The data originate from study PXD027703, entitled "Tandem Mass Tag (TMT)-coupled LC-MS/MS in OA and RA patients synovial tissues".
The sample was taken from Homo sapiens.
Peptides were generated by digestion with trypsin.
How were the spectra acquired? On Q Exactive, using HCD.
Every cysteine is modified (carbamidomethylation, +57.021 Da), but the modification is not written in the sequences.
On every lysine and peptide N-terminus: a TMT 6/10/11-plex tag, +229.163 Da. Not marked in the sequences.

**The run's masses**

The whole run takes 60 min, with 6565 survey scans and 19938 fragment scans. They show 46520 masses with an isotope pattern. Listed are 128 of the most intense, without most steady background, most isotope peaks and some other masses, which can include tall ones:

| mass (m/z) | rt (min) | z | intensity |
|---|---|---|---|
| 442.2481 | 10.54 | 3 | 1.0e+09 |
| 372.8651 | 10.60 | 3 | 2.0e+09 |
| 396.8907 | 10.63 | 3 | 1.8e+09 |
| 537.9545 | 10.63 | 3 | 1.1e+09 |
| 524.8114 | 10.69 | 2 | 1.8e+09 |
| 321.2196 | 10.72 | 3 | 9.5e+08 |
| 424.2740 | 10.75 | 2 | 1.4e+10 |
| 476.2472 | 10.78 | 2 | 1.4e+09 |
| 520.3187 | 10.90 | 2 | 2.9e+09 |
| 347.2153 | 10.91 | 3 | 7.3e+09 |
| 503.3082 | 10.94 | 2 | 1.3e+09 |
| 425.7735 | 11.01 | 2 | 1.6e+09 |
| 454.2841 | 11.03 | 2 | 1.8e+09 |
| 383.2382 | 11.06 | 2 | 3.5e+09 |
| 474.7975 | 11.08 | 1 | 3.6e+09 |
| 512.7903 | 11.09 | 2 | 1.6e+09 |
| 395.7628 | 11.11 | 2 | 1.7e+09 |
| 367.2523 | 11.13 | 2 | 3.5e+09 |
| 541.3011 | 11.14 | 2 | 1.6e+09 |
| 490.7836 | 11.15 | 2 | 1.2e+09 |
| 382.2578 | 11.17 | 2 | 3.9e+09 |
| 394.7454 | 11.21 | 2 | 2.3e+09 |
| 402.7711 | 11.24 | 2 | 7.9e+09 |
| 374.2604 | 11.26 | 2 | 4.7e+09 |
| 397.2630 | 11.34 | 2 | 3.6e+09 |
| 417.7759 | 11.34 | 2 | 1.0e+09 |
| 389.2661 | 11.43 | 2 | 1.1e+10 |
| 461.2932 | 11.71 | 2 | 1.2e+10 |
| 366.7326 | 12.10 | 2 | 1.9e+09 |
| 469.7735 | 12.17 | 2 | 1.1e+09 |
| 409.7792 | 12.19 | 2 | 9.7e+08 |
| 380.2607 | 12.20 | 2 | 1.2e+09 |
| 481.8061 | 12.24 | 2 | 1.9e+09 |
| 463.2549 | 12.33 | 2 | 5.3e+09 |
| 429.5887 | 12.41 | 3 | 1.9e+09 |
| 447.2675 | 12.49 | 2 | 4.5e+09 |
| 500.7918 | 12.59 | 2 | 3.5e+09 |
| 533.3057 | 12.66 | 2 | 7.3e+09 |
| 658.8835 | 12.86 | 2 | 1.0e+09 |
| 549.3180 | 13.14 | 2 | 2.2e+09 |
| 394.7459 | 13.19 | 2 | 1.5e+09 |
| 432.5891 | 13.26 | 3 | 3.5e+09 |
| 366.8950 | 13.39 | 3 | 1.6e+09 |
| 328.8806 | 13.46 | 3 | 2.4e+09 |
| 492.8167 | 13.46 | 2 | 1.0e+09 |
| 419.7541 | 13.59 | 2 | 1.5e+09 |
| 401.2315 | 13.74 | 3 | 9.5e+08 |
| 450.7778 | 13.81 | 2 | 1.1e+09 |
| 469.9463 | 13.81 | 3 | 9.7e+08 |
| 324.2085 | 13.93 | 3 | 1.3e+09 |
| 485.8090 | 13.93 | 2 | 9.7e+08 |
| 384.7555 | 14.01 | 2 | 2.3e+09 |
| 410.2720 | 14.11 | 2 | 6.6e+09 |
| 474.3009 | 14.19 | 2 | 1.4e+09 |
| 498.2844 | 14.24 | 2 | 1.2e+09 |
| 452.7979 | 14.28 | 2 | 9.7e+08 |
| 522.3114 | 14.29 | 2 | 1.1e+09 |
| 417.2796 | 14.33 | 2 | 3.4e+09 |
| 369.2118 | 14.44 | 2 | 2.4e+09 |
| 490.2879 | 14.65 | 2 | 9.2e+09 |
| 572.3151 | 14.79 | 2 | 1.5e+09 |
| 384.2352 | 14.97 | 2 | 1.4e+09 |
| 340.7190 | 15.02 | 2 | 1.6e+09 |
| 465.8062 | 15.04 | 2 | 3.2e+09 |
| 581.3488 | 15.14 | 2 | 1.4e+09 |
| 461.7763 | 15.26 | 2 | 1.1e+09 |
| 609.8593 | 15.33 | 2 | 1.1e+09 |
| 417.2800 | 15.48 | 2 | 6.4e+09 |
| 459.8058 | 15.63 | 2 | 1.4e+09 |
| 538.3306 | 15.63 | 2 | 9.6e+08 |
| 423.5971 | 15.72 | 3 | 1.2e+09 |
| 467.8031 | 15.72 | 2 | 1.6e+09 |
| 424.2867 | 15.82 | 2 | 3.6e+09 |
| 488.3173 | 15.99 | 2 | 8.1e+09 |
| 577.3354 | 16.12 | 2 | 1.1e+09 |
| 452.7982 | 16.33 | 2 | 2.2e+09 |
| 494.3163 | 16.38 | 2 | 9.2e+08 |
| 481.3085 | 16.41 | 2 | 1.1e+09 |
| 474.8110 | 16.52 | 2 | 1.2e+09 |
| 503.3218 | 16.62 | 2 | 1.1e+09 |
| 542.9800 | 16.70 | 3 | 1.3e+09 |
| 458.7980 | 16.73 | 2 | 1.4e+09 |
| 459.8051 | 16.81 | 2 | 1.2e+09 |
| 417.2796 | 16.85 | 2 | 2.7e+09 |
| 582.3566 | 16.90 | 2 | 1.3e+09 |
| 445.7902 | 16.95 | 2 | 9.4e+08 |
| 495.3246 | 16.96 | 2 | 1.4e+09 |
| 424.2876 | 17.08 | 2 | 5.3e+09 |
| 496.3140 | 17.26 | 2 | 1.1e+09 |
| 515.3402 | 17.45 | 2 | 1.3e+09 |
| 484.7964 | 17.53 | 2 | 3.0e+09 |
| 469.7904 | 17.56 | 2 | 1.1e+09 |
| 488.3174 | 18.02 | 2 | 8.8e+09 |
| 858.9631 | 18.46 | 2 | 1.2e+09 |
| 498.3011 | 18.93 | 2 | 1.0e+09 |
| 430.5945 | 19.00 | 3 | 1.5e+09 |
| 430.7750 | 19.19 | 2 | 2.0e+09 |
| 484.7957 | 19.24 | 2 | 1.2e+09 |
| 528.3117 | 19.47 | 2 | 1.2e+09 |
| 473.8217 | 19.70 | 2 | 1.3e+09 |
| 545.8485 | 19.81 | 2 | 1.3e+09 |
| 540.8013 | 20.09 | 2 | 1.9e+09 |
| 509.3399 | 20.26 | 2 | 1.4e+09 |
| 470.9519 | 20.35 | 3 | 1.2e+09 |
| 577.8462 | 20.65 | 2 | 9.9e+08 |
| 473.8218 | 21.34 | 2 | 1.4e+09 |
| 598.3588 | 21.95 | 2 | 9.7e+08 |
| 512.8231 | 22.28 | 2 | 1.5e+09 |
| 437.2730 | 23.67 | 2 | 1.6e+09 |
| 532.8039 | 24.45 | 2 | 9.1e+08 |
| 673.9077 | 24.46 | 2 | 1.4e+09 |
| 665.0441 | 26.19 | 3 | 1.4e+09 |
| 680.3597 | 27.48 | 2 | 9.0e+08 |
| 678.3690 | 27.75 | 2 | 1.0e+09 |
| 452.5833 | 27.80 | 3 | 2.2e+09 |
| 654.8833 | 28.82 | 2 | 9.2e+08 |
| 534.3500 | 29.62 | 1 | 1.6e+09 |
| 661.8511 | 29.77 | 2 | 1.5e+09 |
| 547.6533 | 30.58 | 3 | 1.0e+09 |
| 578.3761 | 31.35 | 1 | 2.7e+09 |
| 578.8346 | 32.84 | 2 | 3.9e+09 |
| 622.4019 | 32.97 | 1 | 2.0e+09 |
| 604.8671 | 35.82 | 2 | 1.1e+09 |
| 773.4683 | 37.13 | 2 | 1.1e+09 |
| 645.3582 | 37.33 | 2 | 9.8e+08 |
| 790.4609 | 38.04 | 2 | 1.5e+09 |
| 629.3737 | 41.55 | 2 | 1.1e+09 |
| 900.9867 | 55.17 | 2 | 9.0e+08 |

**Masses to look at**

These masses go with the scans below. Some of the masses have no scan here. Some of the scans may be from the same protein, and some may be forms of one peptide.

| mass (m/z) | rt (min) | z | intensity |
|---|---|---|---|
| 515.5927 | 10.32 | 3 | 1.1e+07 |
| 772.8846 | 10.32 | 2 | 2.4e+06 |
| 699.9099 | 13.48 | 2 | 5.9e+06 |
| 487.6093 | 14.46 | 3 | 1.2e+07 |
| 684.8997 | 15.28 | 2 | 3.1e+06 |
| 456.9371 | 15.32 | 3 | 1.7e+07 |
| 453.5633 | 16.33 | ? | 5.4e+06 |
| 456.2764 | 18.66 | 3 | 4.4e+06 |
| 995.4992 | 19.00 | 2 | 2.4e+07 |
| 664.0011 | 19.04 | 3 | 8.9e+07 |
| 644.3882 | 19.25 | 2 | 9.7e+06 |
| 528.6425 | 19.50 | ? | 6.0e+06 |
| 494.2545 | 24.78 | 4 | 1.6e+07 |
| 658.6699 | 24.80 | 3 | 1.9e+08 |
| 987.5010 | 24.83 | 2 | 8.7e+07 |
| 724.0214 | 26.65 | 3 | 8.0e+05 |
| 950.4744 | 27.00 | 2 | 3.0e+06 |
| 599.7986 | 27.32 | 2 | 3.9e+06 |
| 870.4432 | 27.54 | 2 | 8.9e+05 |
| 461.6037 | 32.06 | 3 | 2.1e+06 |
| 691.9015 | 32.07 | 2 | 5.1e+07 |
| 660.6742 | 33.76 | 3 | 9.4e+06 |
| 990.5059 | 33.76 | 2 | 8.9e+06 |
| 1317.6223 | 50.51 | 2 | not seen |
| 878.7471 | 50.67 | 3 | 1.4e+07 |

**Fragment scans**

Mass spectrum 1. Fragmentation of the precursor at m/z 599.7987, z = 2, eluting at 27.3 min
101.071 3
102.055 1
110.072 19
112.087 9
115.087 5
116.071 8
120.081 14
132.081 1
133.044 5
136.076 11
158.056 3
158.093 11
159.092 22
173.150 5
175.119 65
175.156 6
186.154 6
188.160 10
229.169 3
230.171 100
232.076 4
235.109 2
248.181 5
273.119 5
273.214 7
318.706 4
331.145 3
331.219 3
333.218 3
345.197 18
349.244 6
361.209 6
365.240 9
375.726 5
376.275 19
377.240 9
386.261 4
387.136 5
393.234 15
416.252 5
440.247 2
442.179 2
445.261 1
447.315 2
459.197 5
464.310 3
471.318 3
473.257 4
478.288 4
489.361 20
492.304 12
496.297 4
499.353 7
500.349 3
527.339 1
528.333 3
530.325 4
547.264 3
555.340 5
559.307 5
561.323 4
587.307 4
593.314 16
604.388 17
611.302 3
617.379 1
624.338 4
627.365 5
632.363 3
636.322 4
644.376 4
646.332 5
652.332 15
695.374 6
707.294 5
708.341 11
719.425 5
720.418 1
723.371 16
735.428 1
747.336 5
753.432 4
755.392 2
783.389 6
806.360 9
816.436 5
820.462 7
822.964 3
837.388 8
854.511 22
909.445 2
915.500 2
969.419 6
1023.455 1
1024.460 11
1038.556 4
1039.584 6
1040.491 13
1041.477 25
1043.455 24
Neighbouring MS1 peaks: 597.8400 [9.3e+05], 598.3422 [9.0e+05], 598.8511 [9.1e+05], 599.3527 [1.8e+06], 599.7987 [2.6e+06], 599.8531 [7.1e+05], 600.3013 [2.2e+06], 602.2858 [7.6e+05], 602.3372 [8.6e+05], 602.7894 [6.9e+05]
Hits:
#1 YVCAWDR (prob. 99%)
Interpreted peaks:
112.087 Imm-R-NH3
133.044 Imm-C(cam)
136.076 Imm-Y
158.093 y1-NH3
159.092 Imm-W
175.119 y1
230.171 intact tag
273.119 y2-NH3
331.145 int. VCA
365.240 a1
393.234 b1
459.197 y3-NH3
464.310 a2
492.304 b2
547.264 y4
624.338 a3
652.332 b3
695.374 a4
707.294 y5
723.371 b4
806.360 y6
909.445 b5

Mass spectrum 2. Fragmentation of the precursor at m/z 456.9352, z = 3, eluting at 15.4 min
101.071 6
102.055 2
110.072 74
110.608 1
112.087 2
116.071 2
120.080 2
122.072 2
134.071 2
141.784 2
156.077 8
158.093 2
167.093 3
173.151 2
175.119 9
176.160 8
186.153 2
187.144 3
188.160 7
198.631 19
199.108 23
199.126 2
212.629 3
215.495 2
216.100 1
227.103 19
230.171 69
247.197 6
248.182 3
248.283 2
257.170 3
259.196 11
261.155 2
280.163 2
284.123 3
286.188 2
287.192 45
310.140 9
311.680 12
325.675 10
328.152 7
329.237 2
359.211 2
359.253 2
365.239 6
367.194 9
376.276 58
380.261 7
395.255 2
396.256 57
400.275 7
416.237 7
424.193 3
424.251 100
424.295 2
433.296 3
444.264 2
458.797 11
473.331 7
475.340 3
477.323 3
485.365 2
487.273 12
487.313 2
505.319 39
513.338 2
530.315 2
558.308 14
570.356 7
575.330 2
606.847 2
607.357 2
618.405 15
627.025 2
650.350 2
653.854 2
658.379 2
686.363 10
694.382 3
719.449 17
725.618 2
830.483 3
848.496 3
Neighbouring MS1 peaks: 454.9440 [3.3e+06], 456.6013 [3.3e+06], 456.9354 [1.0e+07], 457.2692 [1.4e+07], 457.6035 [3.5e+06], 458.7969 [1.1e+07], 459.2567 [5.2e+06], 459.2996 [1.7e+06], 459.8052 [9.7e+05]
Hits:
#1 GHPETLEK (prob. 99%)
Interpreted peaks:
102.055 Imm-E
110.072 Imm-H
199.108 int. PE-CO
212.629 b2 2+
227.103 int. PE
230.171 intact tag
259.196 a1
261.155 b3 2+
287.192 b1
310.140 int. PET-H2O
325.675 b4 2+
328.152 int. PET
359.253 y1-NH3
367.194 b5-H2O 2+
376.276 y1
396.256 a2
416.237 y5-NH3 2+
424.251 b2
487.313 y2-H2O
505.319 y2
618.405 y3
650.350 b4
719.449 y4
830.483 y5-H2O
848.496 y5

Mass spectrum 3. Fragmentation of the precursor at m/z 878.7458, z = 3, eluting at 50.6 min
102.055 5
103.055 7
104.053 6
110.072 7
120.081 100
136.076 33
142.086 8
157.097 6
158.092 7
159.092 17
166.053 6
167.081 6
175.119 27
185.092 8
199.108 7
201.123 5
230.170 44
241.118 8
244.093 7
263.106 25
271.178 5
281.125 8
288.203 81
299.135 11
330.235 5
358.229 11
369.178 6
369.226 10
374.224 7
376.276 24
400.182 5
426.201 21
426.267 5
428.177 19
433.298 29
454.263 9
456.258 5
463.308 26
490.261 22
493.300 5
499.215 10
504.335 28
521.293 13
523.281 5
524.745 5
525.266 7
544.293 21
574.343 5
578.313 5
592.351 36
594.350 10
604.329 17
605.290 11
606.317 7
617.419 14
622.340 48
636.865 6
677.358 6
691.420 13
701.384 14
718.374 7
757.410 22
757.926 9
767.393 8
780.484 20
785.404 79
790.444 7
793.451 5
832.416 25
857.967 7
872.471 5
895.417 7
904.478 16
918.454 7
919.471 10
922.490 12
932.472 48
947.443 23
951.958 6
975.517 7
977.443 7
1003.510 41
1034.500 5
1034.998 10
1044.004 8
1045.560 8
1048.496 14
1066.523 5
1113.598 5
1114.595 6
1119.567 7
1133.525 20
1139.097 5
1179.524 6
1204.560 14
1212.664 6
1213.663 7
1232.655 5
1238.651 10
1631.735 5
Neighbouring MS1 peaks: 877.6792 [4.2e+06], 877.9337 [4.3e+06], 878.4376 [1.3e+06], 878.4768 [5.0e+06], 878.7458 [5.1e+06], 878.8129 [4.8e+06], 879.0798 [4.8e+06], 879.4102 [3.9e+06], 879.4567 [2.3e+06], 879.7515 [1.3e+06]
Hits:
#1 GSFTYFAPSNEAWDNLDSDIR (prob. 90%)
Interpreted peaks:
102.055 Imm-E
120.081 Imm-F
136.076 Imm-Y
157.097 int. PS-CO
158.092 y1-NH3
159.092 Imm-W
167.081 int. PS-H2O
175.119 y1
185.092 int. PS
230.170 intact tag
244.093 int. NE
271.178 y2-NH3
281.125 int. PSN-H2O
288.203 y2
299.135 int. PSN
374.224 b2
428.177 int. PSNE
490.261 y4
493.300 a3
499.215 int. PSNEA
521.293 b3
594.350 a4
604.329 b4-H2O
605.290 y5
622.340 b4
718.374 y6
757.410 a5
767.393 b5-H2O
785.404 b5
832.416 y7
904.478 a6
932.472 b6
947.443 y8
975.517 a7
1003.510 b7
1133.525 y9
1204.560 y10
1631.735 y14

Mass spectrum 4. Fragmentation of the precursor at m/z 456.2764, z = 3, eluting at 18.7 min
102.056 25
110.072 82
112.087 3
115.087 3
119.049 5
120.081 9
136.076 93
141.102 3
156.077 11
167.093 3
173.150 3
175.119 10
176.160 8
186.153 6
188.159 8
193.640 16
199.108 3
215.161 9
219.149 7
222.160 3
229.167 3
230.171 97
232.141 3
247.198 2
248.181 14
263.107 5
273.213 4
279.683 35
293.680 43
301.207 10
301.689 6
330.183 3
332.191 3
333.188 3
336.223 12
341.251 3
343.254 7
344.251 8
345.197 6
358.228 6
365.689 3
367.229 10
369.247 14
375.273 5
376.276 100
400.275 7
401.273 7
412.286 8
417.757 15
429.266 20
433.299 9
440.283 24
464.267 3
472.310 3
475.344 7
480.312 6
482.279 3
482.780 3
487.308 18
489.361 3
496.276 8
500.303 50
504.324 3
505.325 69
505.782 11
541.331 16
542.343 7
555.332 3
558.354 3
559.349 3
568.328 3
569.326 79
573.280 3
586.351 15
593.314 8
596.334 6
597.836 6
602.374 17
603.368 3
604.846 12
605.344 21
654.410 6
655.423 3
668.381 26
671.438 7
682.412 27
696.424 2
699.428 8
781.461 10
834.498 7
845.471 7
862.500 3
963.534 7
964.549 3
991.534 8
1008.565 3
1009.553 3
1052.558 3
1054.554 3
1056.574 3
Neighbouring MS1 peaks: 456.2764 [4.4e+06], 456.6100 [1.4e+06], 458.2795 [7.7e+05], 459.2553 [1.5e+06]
Hits:
#1 RAELYEK (prob. 98%)
Interpreted peaks:
102.056 Imm-E
112.087 Imm-R-NH3
136.076 Imm-Y
193.640 b1 2+
230.171 intact tag
293.680 b3 2+
376.276 y1
440.283 b2-NH3
487.308 y2-H2O
496.276 b6 2+
505.325 y2
558.354 a3
569.326 b3-NH3
586.351 b3
668.381 y3
671.438 a4
682.412 b4-NH3
699.428 b4
781.461 y4
834.498 a5
845.471 b5-NH3
862.500 b5
963.534 y6-H2O
991.534 b6

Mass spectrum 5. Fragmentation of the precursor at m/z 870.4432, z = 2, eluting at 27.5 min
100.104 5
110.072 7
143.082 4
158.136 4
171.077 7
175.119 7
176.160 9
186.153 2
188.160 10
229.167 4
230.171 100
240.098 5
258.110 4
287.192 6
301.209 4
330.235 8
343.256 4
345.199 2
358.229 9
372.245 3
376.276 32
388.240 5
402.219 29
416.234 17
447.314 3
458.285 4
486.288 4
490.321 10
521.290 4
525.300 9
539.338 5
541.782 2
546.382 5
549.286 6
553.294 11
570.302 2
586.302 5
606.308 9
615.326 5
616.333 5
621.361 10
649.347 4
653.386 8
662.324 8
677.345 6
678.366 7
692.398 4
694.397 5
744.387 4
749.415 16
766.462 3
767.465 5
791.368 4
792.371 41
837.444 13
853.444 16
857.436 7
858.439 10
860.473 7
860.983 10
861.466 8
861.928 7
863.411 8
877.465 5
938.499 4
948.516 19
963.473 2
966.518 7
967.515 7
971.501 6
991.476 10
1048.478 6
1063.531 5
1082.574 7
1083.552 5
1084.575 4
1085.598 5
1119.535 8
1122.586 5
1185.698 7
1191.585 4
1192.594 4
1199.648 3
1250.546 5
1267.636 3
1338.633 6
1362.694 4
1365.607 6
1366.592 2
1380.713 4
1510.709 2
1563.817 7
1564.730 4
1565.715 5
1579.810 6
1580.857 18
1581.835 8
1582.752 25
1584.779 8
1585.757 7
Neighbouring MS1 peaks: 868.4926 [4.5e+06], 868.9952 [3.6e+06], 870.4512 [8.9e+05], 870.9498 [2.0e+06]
Hits:
#1 GDFGADAQGAMNK (prob. 99%)
Interpreted peaks:
230.171 intact tag
258.110 int. ADA
287.192 b1
376.276 y1
402.219 b2
490.321 y2
521.290 a3
549.286 b3
606.308 b4
621.361 y3
649.347 a5
677.345 b5
692.398 y4
749.415 y5
792.371 b6
861.928 parent-NH3 2+
863.411 b7
877.465 y6
948.516 y7
963.473 a8
991.476 b8
1048.478 b9
1063.531 y8
1119.535 b10
1191.585 y10
1192.594 y10 13C

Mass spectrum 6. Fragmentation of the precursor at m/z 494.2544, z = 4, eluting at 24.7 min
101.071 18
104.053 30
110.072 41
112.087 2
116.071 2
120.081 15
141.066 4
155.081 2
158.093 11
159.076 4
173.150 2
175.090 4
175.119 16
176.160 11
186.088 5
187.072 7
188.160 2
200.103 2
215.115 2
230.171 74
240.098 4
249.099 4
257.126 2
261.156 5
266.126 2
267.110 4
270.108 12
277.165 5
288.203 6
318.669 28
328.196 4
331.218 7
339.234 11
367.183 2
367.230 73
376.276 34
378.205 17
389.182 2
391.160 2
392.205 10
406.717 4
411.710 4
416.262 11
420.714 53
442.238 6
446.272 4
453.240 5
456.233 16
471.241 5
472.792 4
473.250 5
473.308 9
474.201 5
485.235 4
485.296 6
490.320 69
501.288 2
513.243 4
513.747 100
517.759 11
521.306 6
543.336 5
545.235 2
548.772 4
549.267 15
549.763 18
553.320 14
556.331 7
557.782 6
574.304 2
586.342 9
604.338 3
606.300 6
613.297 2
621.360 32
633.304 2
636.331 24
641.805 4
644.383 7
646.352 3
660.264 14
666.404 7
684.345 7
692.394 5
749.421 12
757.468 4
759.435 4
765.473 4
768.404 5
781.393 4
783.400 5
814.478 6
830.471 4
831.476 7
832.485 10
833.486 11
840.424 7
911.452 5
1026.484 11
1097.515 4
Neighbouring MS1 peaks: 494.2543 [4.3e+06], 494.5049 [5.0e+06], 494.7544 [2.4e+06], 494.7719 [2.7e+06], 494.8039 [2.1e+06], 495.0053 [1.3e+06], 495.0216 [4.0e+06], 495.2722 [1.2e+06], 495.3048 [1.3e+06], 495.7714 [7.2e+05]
Compared with scan 5, the neutral mass is about 234.12 Da heavier. Shared peaks include scan 5's y1, y2, y3, y4 and y5. Shifted by that mass: scan 5's b1 to 521.306 (b3 here), b2 to 636.331 (b4 here), b3 to 783.400 (b5 here), b4 to 840.424 (b6 here), b5 to 911.452 (b7 here).
Hits:
#1 HPGDFGADAQGAMNK (prob. 99%)
Interpreted peaks:
101.071 Imm-Q
104.053 Imm-M
110.072 Imm-H
120.081 Imm-F
155.081 int. PG
158.093 int. QG-CO
159.076 int. AD-CO
186.088 int. QG
187.072 int. AD
200.103 int. AQ
230.171 intact tag
257.126 int. AQG
261.156 b3 2+
270.108 int. PGD
318.669 b4 2+
339.234 a1
367.230 b1
376.276 y1
391.160 int. DFGA
392.205 b5 2+
411.710 b6-H2O 2+
420.714 b6 2+
446.272 b2-H2O
456.233 b7 2+
474.201 int. PGDFG
490.320 y2
513.747 b8 2+
521.306 b3
545.235 int. PGDFGA
549.267 b9 2+
604.338 y3-NH3
613.297 b10 2+
621.360 y3
636.331 b4
641.805 b11 2+
692.394 y4
749.421 y5
783.400 b5
840.424 b6
911.452 b7
1026.484 b8
1097.515 b9

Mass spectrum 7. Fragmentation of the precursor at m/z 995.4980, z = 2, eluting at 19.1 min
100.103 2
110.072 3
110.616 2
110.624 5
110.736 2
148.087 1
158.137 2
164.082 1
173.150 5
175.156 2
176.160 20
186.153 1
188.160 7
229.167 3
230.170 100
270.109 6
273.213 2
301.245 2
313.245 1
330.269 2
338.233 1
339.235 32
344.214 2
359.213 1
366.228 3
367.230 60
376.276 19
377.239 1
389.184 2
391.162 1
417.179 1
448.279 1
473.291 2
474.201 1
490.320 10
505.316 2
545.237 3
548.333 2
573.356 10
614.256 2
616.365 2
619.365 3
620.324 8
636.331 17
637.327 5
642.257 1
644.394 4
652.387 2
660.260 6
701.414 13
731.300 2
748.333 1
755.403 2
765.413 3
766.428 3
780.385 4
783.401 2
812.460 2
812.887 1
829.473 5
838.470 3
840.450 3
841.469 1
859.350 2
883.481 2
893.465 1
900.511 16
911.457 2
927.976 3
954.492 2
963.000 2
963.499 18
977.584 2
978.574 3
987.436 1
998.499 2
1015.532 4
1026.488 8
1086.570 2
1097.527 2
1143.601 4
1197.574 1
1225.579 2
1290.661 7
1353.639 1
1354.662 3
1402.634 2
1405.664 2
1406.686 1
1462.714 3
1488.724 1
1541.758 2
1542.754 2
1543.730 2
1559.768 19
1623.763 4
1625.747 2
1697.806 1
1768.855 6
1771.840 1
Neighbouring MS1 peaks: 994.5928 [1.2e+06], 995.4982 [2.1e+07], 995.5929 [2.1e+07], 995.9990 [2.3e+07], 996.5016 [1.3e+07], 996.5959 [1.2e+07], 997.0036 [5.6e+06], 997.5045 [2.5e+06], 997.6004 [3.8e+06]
Against scan 6, the neutral mass is about 15.99 Da heavier. The peaks in common include scan 6's b1, b4, b5, b7, b8, b9, y1 and y2. Shifted by that mass: that scan's y5 to 765.413.
Hits:
#1 HPGDFGADAQGAM(+15.99)NK (prob. 99%)
Interpreted peaks:
110.072 Imm-H
230.170 intact tag
270.109 int. PGD
339.235 a1
367.230 b1
376.276 y1
391.162 int. DFGA
417.179 int. PGDF
473.291 y2-NH3
474.201 int. PGDFG
490.320 y2
545.237 int. PGDFGA
573.356 y3-CH4SO
620.324 y3-NH3
636.331 b4
644.394 y4-CH4SO
701.414 y5-CH4SO
755.403 a5
765.413 y5
783.401 b5
829.473 y6-CH4SO
893.465 y6
900.511 y7-CH4SO
911.457 b7
963.499 parent-CH4SO 2+
1015.532 y8-CH4SO
1026.488 b8
1086.570 y9-CH4SO
1097.527 b9
1143.601 y10-CH4SO
1225.579 b10
1290.661 y11-CH4SO
1353.639 b12
1354.662 y11
1462.714 y13-CH4SO
1559.768 y14-CH4SO
1623.763 y14

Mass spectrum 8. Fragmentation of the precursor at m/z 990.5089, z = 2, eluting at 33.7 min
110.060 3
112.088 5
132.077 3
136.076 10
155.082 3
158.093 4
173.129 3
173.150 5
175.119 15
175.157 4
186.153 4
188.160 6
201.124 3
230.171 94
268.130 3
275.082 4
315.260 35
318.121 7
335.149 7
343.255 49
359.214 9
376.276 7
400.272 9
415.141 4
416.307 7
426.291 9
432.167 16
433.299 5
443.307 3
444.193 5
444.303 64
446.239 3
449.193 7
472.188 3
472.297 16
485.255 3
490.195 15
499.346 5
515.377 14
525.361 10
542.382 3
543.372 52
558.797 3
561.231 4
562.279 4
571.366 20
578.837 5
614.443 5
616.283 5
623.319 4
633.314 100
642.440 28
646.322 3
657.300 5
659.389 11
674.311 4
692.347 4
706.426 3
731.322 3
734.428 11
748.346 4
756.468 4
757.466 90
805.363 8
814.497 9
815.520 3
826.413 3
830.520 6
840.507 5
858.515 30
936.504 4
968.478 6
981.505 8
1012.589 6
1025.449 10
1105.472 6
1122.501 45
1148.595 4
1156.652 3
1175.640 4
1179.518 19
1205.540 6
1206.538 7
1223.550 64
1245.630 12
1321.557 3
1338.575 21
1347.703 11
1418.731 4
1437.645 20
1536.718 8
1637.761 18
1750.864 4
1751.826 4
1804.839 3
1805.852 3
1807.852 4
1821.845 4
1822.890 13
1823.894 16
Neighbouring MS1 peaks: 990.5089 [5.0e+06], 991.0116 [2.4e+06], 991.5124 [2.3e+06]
Hits:
#1 LTVVDTPGYGDAINCR (prob. 99%)
Interpreted peaks:
112.088 Imm-R-NH3
136.076 Imm-Y
155.082 int. PG
158.093 y1-NH3
173.129 int. TV-CO
175.119 y1
201.124 int. TV
230.171 intact tag
275.082 int. NC
315.260 a1
318.121 y2-NH3
335.149 y2
343.255 b1
416.307 a2
426.291 b2-H2O
432.167 y3-NH3
444.303 b2
449.193 y3
490.195 int. PGYGD
515.377 a3
525.361 b3-H2O
543.372 b3
561.231 int. PGYGDA
562.279 y4
614.443 a4
616.283 y5-NH3
633.314 y5
642.440 b4
731.322 y6-NH3
748.346 y6
757.466 b5
805.363 y7
830.520 a6
840.507 b6-H2O
858.515 b6
981.505 parent-H2O 2+
1012.589 b8
1025.449 y9
1105.472 y10-NH3
1122.501 y10
1205.540 y11-H2O
1206.538 y11-H2O 13C
1223.550 y11
1321.557 y12-NH3
1338.575 y12
1347.703 b11
1418.731 b12
1437.645 y13
1536.718 y14
1637.761 y15

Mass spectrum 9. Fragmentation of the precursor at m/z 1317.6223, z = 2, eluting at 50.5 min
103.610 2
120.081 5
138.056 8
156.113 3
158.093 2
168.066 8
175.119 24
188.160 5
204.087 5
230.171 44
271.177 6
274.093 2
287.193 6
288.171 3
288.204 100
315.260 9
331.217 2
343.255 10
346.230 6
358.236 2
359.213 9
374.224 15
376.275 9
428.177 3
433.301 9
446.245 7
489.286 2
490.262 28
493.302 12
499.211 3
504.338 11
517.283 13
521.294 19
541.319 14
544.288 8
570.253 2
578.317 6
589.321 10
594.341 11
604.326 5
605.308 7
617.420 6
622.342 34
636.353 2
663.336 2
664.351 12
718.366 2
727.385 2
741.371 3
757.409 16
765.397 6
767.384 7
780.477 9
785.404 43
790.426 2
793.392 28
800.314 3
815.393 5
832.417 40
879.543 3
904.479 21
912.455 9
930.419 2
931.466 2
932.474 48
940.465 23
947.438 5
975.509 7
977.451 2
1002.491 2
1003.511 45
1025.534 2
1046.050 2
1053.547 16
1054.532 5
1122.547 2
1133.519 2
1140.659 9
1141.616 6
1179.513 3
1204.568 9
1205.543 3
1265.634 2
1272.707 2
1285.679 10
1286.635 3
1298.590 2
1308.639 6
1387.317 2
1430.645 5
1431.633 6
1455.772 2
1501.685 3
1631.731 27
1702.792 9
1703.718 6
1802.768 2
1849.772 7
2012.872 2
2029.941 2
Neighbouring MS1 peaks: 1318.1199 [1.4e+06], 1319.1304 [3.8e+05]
Same neutral mass as scan 3, in a different charge state and at about the same time. The peaks in common include that scan's y2, y4, y6, y7, y8, y9, y10 and y14.
Hits:
#1 GSFTYFAPSNEAWDNLDSDIR (prob. 99%)
Interpreted peaks:
120.081 Imm-F
158.093 y1-NH3
175.119 y1
230.171 intact tag
271.177 y2-NH3
287.193 b1
288.204 y2
346.230 a2
374.224 b2
428.177 int. PSNE
490.262 y4
493.302 a3
521.294 b3
604.326 b4-H2O
622.342 b4
718.366 y6
757.409 a5
767.384 b5-H2O
785.404 b5
815.393 y7-NH3
832.417 y7
904.479 a6
930.419 y8-NH3
932.474 b6
947.438 y8
975.509 a7
1003.511 b7
1133.519 y9
1204.568 y10
1631.731 y14
2029.941 b16

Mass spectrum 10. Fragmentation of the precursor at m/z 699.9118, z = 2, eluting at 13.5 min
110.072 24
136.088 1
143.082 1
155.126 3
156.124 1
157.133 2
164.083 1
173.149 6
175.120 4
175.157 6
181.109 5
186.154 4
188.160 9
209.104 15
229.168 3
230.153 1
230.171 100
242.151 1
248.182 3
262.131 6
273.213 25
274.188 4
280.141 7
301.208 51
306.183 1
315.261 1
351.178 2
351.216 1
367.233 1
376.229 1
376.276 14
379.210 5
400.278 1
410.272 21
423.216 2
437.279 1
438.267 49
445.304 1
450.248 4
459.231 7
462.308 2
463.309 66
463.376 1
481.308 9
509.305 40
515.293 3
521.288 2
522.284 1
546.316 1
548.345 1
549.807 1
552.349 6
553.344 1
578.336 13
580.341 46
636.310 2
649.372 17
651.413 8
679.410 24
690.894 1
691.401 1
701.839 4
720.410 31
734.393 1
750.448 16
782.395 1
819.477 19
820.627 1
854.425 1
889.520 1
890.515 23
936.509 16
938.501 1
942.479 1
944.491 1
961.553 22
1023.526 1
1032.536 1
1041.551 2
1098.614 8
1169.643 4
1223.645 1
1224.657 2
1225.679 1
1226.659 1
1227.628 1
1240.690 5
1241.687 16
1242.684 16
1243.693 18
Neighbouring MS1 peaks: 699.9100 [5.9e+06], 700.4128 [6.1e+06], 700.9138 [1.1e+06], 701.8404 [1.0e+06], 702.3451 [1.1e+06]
Hits:
#1 AHAAVAADSK (prob. 99%)
Interpreted peaks:
110.072 Imm-H
143.082 int. AA
181.109 int. HA-CO
209.104 int. HA
230.171 intact tag
242.151 int. AAV
273.213 a1
280.141 int. HAA
301.208 b1
376.276 y1
379.210 int. HAAV
410.272 a2
438.267 b2
463.309 y2
481.308 a3
509.305 b3
549.807 y9 2+
552.349 a4
578.336 y3
580.341 b4
649.372 y4
651.413 a5
679.410 b5
691.401 parent-NH3 2+
720.410 y5
750.448 b6
819.477 y6
890.515 y7
936.509 b8
961.553 y8
1098.614 y9

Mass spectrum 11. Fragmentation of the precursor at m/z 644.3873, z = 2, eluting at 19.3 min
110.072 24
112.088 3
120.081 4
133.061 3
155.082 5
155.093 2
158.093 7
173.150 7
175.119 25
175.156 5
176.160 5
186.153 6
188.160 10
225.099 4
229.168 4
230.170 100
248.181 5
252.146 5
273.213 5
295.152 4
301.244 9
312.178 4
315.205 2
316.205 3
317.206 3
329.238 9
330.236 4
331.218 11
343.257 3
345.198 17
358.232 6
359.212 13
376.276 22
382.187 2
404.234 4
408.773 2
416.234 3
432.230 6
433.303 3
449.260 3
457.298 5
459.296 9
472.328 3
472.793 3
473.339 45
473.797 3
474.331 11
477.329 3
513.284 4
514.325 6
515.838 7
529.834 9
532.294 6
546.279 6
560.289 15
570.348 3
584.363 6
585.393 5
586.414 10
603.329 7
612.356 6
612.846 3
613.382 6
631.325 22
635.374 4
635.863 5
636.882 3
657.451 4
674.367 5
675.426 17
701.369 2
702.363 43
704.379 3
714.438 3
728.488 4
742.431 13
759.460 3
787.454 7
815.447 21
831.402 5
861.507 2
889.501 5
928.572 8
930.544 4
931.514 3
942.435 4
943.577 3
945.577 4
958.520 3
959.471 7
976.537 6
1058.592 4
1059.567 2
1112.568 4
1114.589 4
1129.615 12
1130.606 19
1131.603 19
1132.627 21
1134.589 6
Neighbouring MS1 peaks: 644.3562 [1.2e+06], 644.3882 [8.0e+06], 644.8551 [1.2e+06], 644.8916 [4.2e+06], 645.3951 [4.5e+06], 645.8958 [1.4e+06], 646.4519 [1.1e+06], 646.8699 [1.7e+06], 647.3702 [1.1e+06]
Hits:
#1 DSQAALPK (prob. 99%)
Interpreted peaks:
230.170 intact tag
317.206 a1
345.198 b1
376.276 y1
404.234 a2
432.230 b2
532.294 a3
560.289 b3
586.414 y3
603.329 a4
631.325 b4
657.451 y4
674.367 a5
702.363 b5
728.488 y5
787.454 a6
815.447 b6
943.577 y7

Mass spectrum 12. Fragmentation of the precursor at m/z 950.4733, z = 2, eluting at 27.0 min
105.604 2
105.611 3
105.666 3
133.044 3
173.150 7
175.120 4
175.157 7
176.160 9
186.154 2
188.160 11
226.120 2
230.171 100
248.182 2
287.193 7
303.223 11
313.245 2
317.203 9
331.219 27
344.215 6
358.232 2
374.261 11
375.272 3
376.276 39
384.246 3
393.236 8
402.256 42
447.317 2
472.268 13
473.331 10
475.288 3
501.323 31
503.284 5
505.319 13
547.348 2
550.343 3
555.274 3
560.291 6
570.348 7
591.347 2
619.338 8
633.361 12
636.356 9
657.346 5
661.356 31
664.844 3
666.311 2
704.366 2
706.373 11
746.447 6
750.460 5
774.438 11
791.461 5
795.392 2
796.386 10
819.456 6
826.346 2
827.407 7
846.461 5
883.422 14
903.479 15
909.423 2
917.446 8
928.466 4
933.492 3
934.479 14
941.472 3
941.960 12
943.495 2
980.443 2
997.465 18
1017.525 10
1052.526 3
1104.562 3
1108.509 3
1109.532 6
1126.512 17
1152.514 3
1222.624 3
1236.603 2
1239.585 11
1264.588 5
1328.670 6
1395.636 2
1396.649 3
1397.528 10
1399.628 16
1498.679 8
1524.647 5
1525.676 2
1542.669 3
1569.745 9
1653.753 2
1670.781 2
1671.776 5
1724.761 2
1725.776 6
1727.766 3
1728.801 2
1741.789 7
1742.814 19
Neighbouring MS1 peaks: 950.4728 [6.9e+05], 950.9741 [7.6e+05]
Hits:
#1 TAVCIENSCMEK (prob. 99%)
Interpreted peaks:
133.044 Imm-C(cam)
230.171 intact tag
303.223 a1
331.219 b1
374.261 a2
376.276 y1
384.246 b2-H2O
402.256 b2
473.331 a3
501.323 b3
505.319 y2
619.338 y3-NH3
633.361 a4
636.356 y3
661.356 b4
746.447 a5
774.438 b5
796.386 y4
883.422 y5
903.479 b6
941.472 parent-H2O 2+
941.960 parent-NH3 2+
980.443 y6-NH3
997.465 y6
1017.525 b7
1104.562 b8
1108.509 y7-H2O
1126.512 y7
1239.585 y8
1264.588 b9
1395.636 b10
1396.649 b10 13C
1399.628 y9
1498.679 y10
1569.745 y11

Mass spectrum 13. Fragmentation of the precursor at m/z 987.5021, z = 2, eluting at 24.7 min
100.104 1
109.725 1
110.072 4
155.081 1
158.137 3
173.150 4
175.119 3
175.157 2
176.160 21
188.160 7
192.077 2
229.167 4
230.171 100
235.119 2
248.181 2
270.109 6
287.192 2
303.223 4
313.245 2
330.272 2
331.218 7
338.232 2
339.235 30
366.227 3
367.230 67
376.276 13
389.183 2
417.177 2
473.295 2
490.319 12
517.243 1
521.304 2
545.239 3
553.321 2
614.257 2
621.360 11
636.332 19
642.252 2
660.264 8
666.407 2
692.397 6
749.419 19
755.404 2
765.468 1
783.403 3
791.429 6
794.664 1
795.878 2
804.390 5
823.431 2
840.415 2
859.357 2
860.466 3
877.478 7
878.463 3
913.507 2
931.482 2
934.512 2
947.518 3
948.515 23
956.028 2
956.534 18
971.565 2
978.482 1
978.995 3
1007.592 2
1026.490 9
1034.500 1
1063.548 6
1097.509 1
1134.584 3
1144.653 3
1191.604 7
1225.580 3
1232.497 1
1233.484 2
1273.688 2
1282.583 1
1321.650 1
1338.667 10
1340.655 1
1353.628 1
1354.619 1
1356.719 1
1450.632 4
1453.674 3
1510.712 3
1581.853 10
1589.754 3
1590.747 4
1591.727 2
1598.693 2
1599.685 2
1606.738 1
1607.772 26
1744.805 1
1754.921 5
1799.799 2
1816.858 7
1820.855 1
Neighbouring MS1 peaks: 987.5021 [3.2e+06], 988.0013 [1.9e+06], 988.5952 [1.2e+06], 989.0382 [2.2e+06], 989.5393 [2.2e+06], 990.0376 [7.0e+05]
The same neutral mass as scan 6, in a different charge state and at about the same time. The peaks in common include that scan's b5, b6, b8, y1, y2, y3, y4 and y5.
Hits:
#1 HPGDFGADAQGAMNK (prob. 99%)
Interpreted peaks:
110.072 Imm-H
155.081 int. PG
230.171 intact tag
270.109 int. PGD
339.235 a1
367.230 b1
376.276 y1
417.177 int. PGDF
473.295 y2-NH3
490.319 y2
521.304 b3
545.239 int. PGDFGA
621.360 y3
636.332 b4
692.397 y4
749.419 y5
755.404 a5
783.403 b5
795.878 y14-NH3 2+
804.390 y14 2+
840.415 b6
877.478 y6
931.482 y7-NH3
948.515 y7
978.995 parent-NH3 2+
1026.490 b8
1063.548 y8
1134.584 y9
1191.604 y10
1225.580 b10
1321.650 y11-NH3
1338.667 y11
1353.628 b12
1510.712 y13
1589.754 y14-H2O
1590.747 y14-NH3
1607.772 y14

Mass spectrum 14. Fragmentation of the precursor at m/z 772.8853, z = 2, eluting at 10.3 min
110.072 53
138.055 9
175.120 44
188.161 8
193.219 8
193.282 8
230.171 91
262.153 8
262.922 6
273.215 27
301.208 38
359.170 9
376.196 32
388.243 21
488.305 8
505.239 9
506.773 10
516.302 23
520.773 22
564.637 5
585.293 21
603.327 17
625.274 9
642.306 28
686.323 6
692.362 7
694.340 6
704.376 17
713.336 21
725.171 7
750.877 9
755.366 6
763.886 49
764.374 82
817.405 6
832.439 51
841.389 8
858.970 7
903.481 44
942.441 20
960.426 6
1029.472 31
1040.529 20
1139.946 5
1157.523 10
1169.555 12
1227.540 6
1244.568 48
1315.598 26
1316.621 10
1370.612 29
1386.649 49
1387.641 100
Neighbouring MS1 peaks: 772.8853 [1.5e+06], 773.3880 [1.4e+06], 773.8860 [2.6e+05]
Hits:
#1 ASQSTQAHENSR (prob. 99%)
Interpreted peaks:
110.072 Imm-H
175.120 y1
230.171 intact tag
262.153 y2
273.215 a1
301.208 b1
359.170 y3-NH3
376.196 y3
388.243 b2
488.305 a3
505.239 y4
516.302 b3
520.773 b8 2+
585.293 b9 2+
603.327 b4
625.274 y5-NH3
642.306 y5
704.376 b5
713.336 y6
763.886 parent-H2O 2+
764.374 parent-NH3 2+
832.439 b6
841.389 y7
903.481 b7
942.441 y8
1029.472 y9
1040.529 b8
1157.523 y10
1227.540 y11-NH3
1244.568 y11

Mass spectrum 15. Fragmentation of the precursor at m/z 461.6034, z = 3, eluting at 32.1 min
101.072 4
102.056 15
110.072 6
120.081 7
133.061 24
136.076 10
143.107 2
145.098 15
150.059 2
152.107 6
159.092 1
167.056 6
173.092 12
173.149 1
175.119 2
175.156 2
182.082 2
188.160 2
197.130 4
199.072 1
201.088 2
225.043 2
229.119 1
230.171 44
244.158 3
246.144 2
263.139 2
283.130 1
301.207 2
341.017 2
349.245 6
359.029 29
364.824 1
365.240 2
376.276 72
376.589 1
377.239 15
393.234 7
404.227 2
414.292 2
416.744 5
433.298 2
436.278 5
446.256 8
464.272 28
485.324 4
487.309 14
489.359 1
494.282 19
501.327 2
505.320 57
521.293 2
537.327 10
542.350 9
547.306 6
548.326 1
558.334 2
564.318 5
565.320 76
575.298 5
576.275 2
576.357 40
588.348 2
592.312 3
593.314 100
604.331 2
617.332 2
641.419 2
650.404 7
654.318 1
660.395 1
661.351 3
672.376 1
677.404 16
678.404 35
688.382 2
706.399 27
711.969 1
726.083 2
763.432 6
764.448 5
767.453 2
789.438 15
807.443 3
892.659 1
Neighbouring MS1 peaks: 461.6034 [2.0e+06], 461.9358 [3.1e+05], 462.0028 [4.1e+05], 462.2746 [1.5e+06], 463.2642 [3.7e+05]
Hits:
#1 FSELTAEK (prob. 99%)
Interpreted peaks:
102.056 Imm-E
120.081 Imm-F
145.098 int. TA-CO
173.092 int. TA
201.088 int. AE
230.171 intact tag
244.158 y2-H2O 2+
349.245 a1
376.276 y1
377.239 b1
436.278 a2
446.256 b2-H2O
464.272 b2
487.309 y2-H2O
505.320 y2
565.320 a3
575.298 b3-H2O
576.357 y3
593.314 b3
677.404 y4
678.404 a4
688.382 b4-H2O
706.399 b4
789.438 b5-H2O
807.443 b5

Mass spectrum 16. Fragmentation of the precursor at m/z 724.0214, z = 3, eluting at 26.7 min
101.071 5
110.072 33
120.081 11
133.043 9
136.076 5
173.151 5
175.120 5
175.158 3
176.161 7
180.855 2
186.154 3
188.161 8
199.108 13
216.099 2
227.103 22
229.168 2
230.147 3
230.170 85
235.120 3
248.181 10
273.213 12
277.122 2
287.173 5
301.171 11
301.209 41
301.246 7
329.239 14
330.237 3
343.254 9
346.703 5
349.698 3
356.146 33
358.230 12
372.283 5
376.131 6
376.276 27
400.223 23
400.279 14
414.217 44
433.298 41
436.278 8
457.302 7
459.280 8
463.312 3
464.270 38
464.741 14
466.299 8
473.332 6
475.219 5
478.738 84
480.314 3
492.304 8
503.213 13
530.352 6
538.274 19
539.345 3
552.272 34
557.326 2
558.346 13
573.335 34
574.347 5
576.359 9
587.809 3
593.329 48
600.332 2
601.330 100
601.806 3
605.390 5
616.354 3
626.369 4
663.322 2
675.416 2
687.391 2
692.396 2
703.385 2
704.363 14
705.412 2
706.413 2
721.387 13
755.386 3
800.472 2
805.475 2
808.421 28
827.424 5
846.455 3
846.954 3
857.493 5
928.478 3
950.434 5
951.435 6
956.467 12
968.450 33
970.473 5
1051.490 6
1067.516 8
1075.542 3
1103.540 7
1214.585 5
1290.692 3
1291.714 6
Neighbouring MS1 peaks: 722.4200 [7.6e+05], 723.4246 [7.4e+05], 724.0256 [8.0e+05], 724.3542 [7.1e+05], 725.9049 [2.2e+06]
Hits:
#1 AYHPEEFVCSQCGK (prob. 99%)
Interpreted peaks:
101.071 Imm-Q
110.072 Imm-H
120.081 Imm-F
133.043 Imm-C(cam)
136.076 Imm-Y
199.108 int. PE-CO
216.099 int. SQ
227.103 int. PE
230.170 intact tag
235.120 int. HP
273.213 a1
301.171 b3 2+
301.209 b1
349.698 b4 2+
356.146 int. PEE
376.131 int. CSQ
376.276 y1
414.217 b5 2+
433.298 y2
436.278 a2
464.270 b2
478.738 b6 2+
503.213 int. PEEF
552.272 b7 2+
573.335 a3
593.329 y3
601.330 b3
601.806 b8 2+
704.363 y4-NH3
721.387 y4
808.421 y5
827.424 b5
928.478 a6
950.434 y6-H2O
951.435 y6-H2O 13C
956.467 b6
968.450 y6
1067.516 y7
1075.542 a7
1103.540 b7
1214.585 y8

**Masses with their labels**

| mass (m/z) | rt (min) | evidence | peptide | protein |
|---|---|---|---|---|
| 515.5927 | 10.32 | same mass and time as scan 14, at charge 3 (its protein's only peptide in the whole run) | ASQSTQAHENSR | CORO7 (rests on one peptide) |
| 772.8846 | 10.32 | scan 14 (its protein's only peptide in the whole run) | ASQSTQAHENSR | CORO7 (rests on one peptide) |
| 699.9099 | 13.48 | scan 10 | AHAAVAADSK | GGT5 |
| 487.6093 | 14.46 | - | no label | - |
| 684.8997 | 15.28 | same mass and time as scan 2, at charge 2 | GHPETLEK | MB |
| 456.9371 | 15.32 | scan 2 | GHPETLEK | MB |
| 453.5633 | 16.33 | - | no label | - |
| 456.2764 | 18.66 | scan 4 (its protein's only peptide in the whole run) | RAELYEK | TTC1 (rests on one peptide) |
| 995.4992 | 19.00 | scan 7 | HPGDFGADAQGAM(+15.99)NK | MB |
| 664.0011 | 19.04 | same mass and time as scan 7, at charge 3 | HPGDFGADAQGAM(+15.99)NK | MB |
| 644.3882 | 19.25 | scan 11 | DSQAALPK | DBN1 |
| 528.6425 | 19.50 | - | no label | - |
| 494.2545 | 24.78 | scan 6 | HPGDFGADAQGAMNK | MB |
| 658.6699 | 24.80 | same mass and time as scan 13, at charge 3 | HPGDFGADAQGAMNK | MB |
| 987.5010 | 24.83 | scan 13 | HPGDFGADAQGAMNK | MB |
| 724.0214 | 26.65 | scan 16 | AYHPEEFVCSQCGK | PDLIM7 |
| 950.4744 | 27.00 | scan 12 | TAVCIENSCMEK | POSTN |
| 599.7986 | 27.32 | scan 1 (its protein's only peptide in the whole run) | YVCAWDR | MYADM (rests on one peptide) |
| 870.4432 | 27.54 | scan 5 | GDFGADAQGAMNK | MB |
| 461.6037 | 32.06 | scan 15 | FSELTAEK | CCT5 |
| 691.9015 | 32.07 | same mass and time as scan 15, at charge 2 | FSELTAEK | CCT5 |
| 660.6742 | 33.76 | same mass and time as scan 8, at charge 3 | LTVVDTPGYGDAINCR | SEPTIN2 |
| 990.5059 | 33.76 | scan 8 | LTVVDTPGYGDAINCR | SEPTIN2 |
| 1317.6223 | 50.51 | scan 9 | GSFTYFAPSNEAWDNLDSDIR | POSTN |
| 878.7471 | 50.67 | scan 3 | GSFTYFAPSNEAWDNLDSDIR | POSTN |

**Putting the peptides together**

- Scans 2, 5, 6, 7 and 13: 3 peptides of Myoglobin (MB, P02144). These scans cover residues 36-43 and 120-134 of its 154 residues.
- Scans 3, 9 and 12: 2 peptides of Periostin (POSTN, Q15063). These scans cover residues 130-150 and 464-475 of its 836 residues.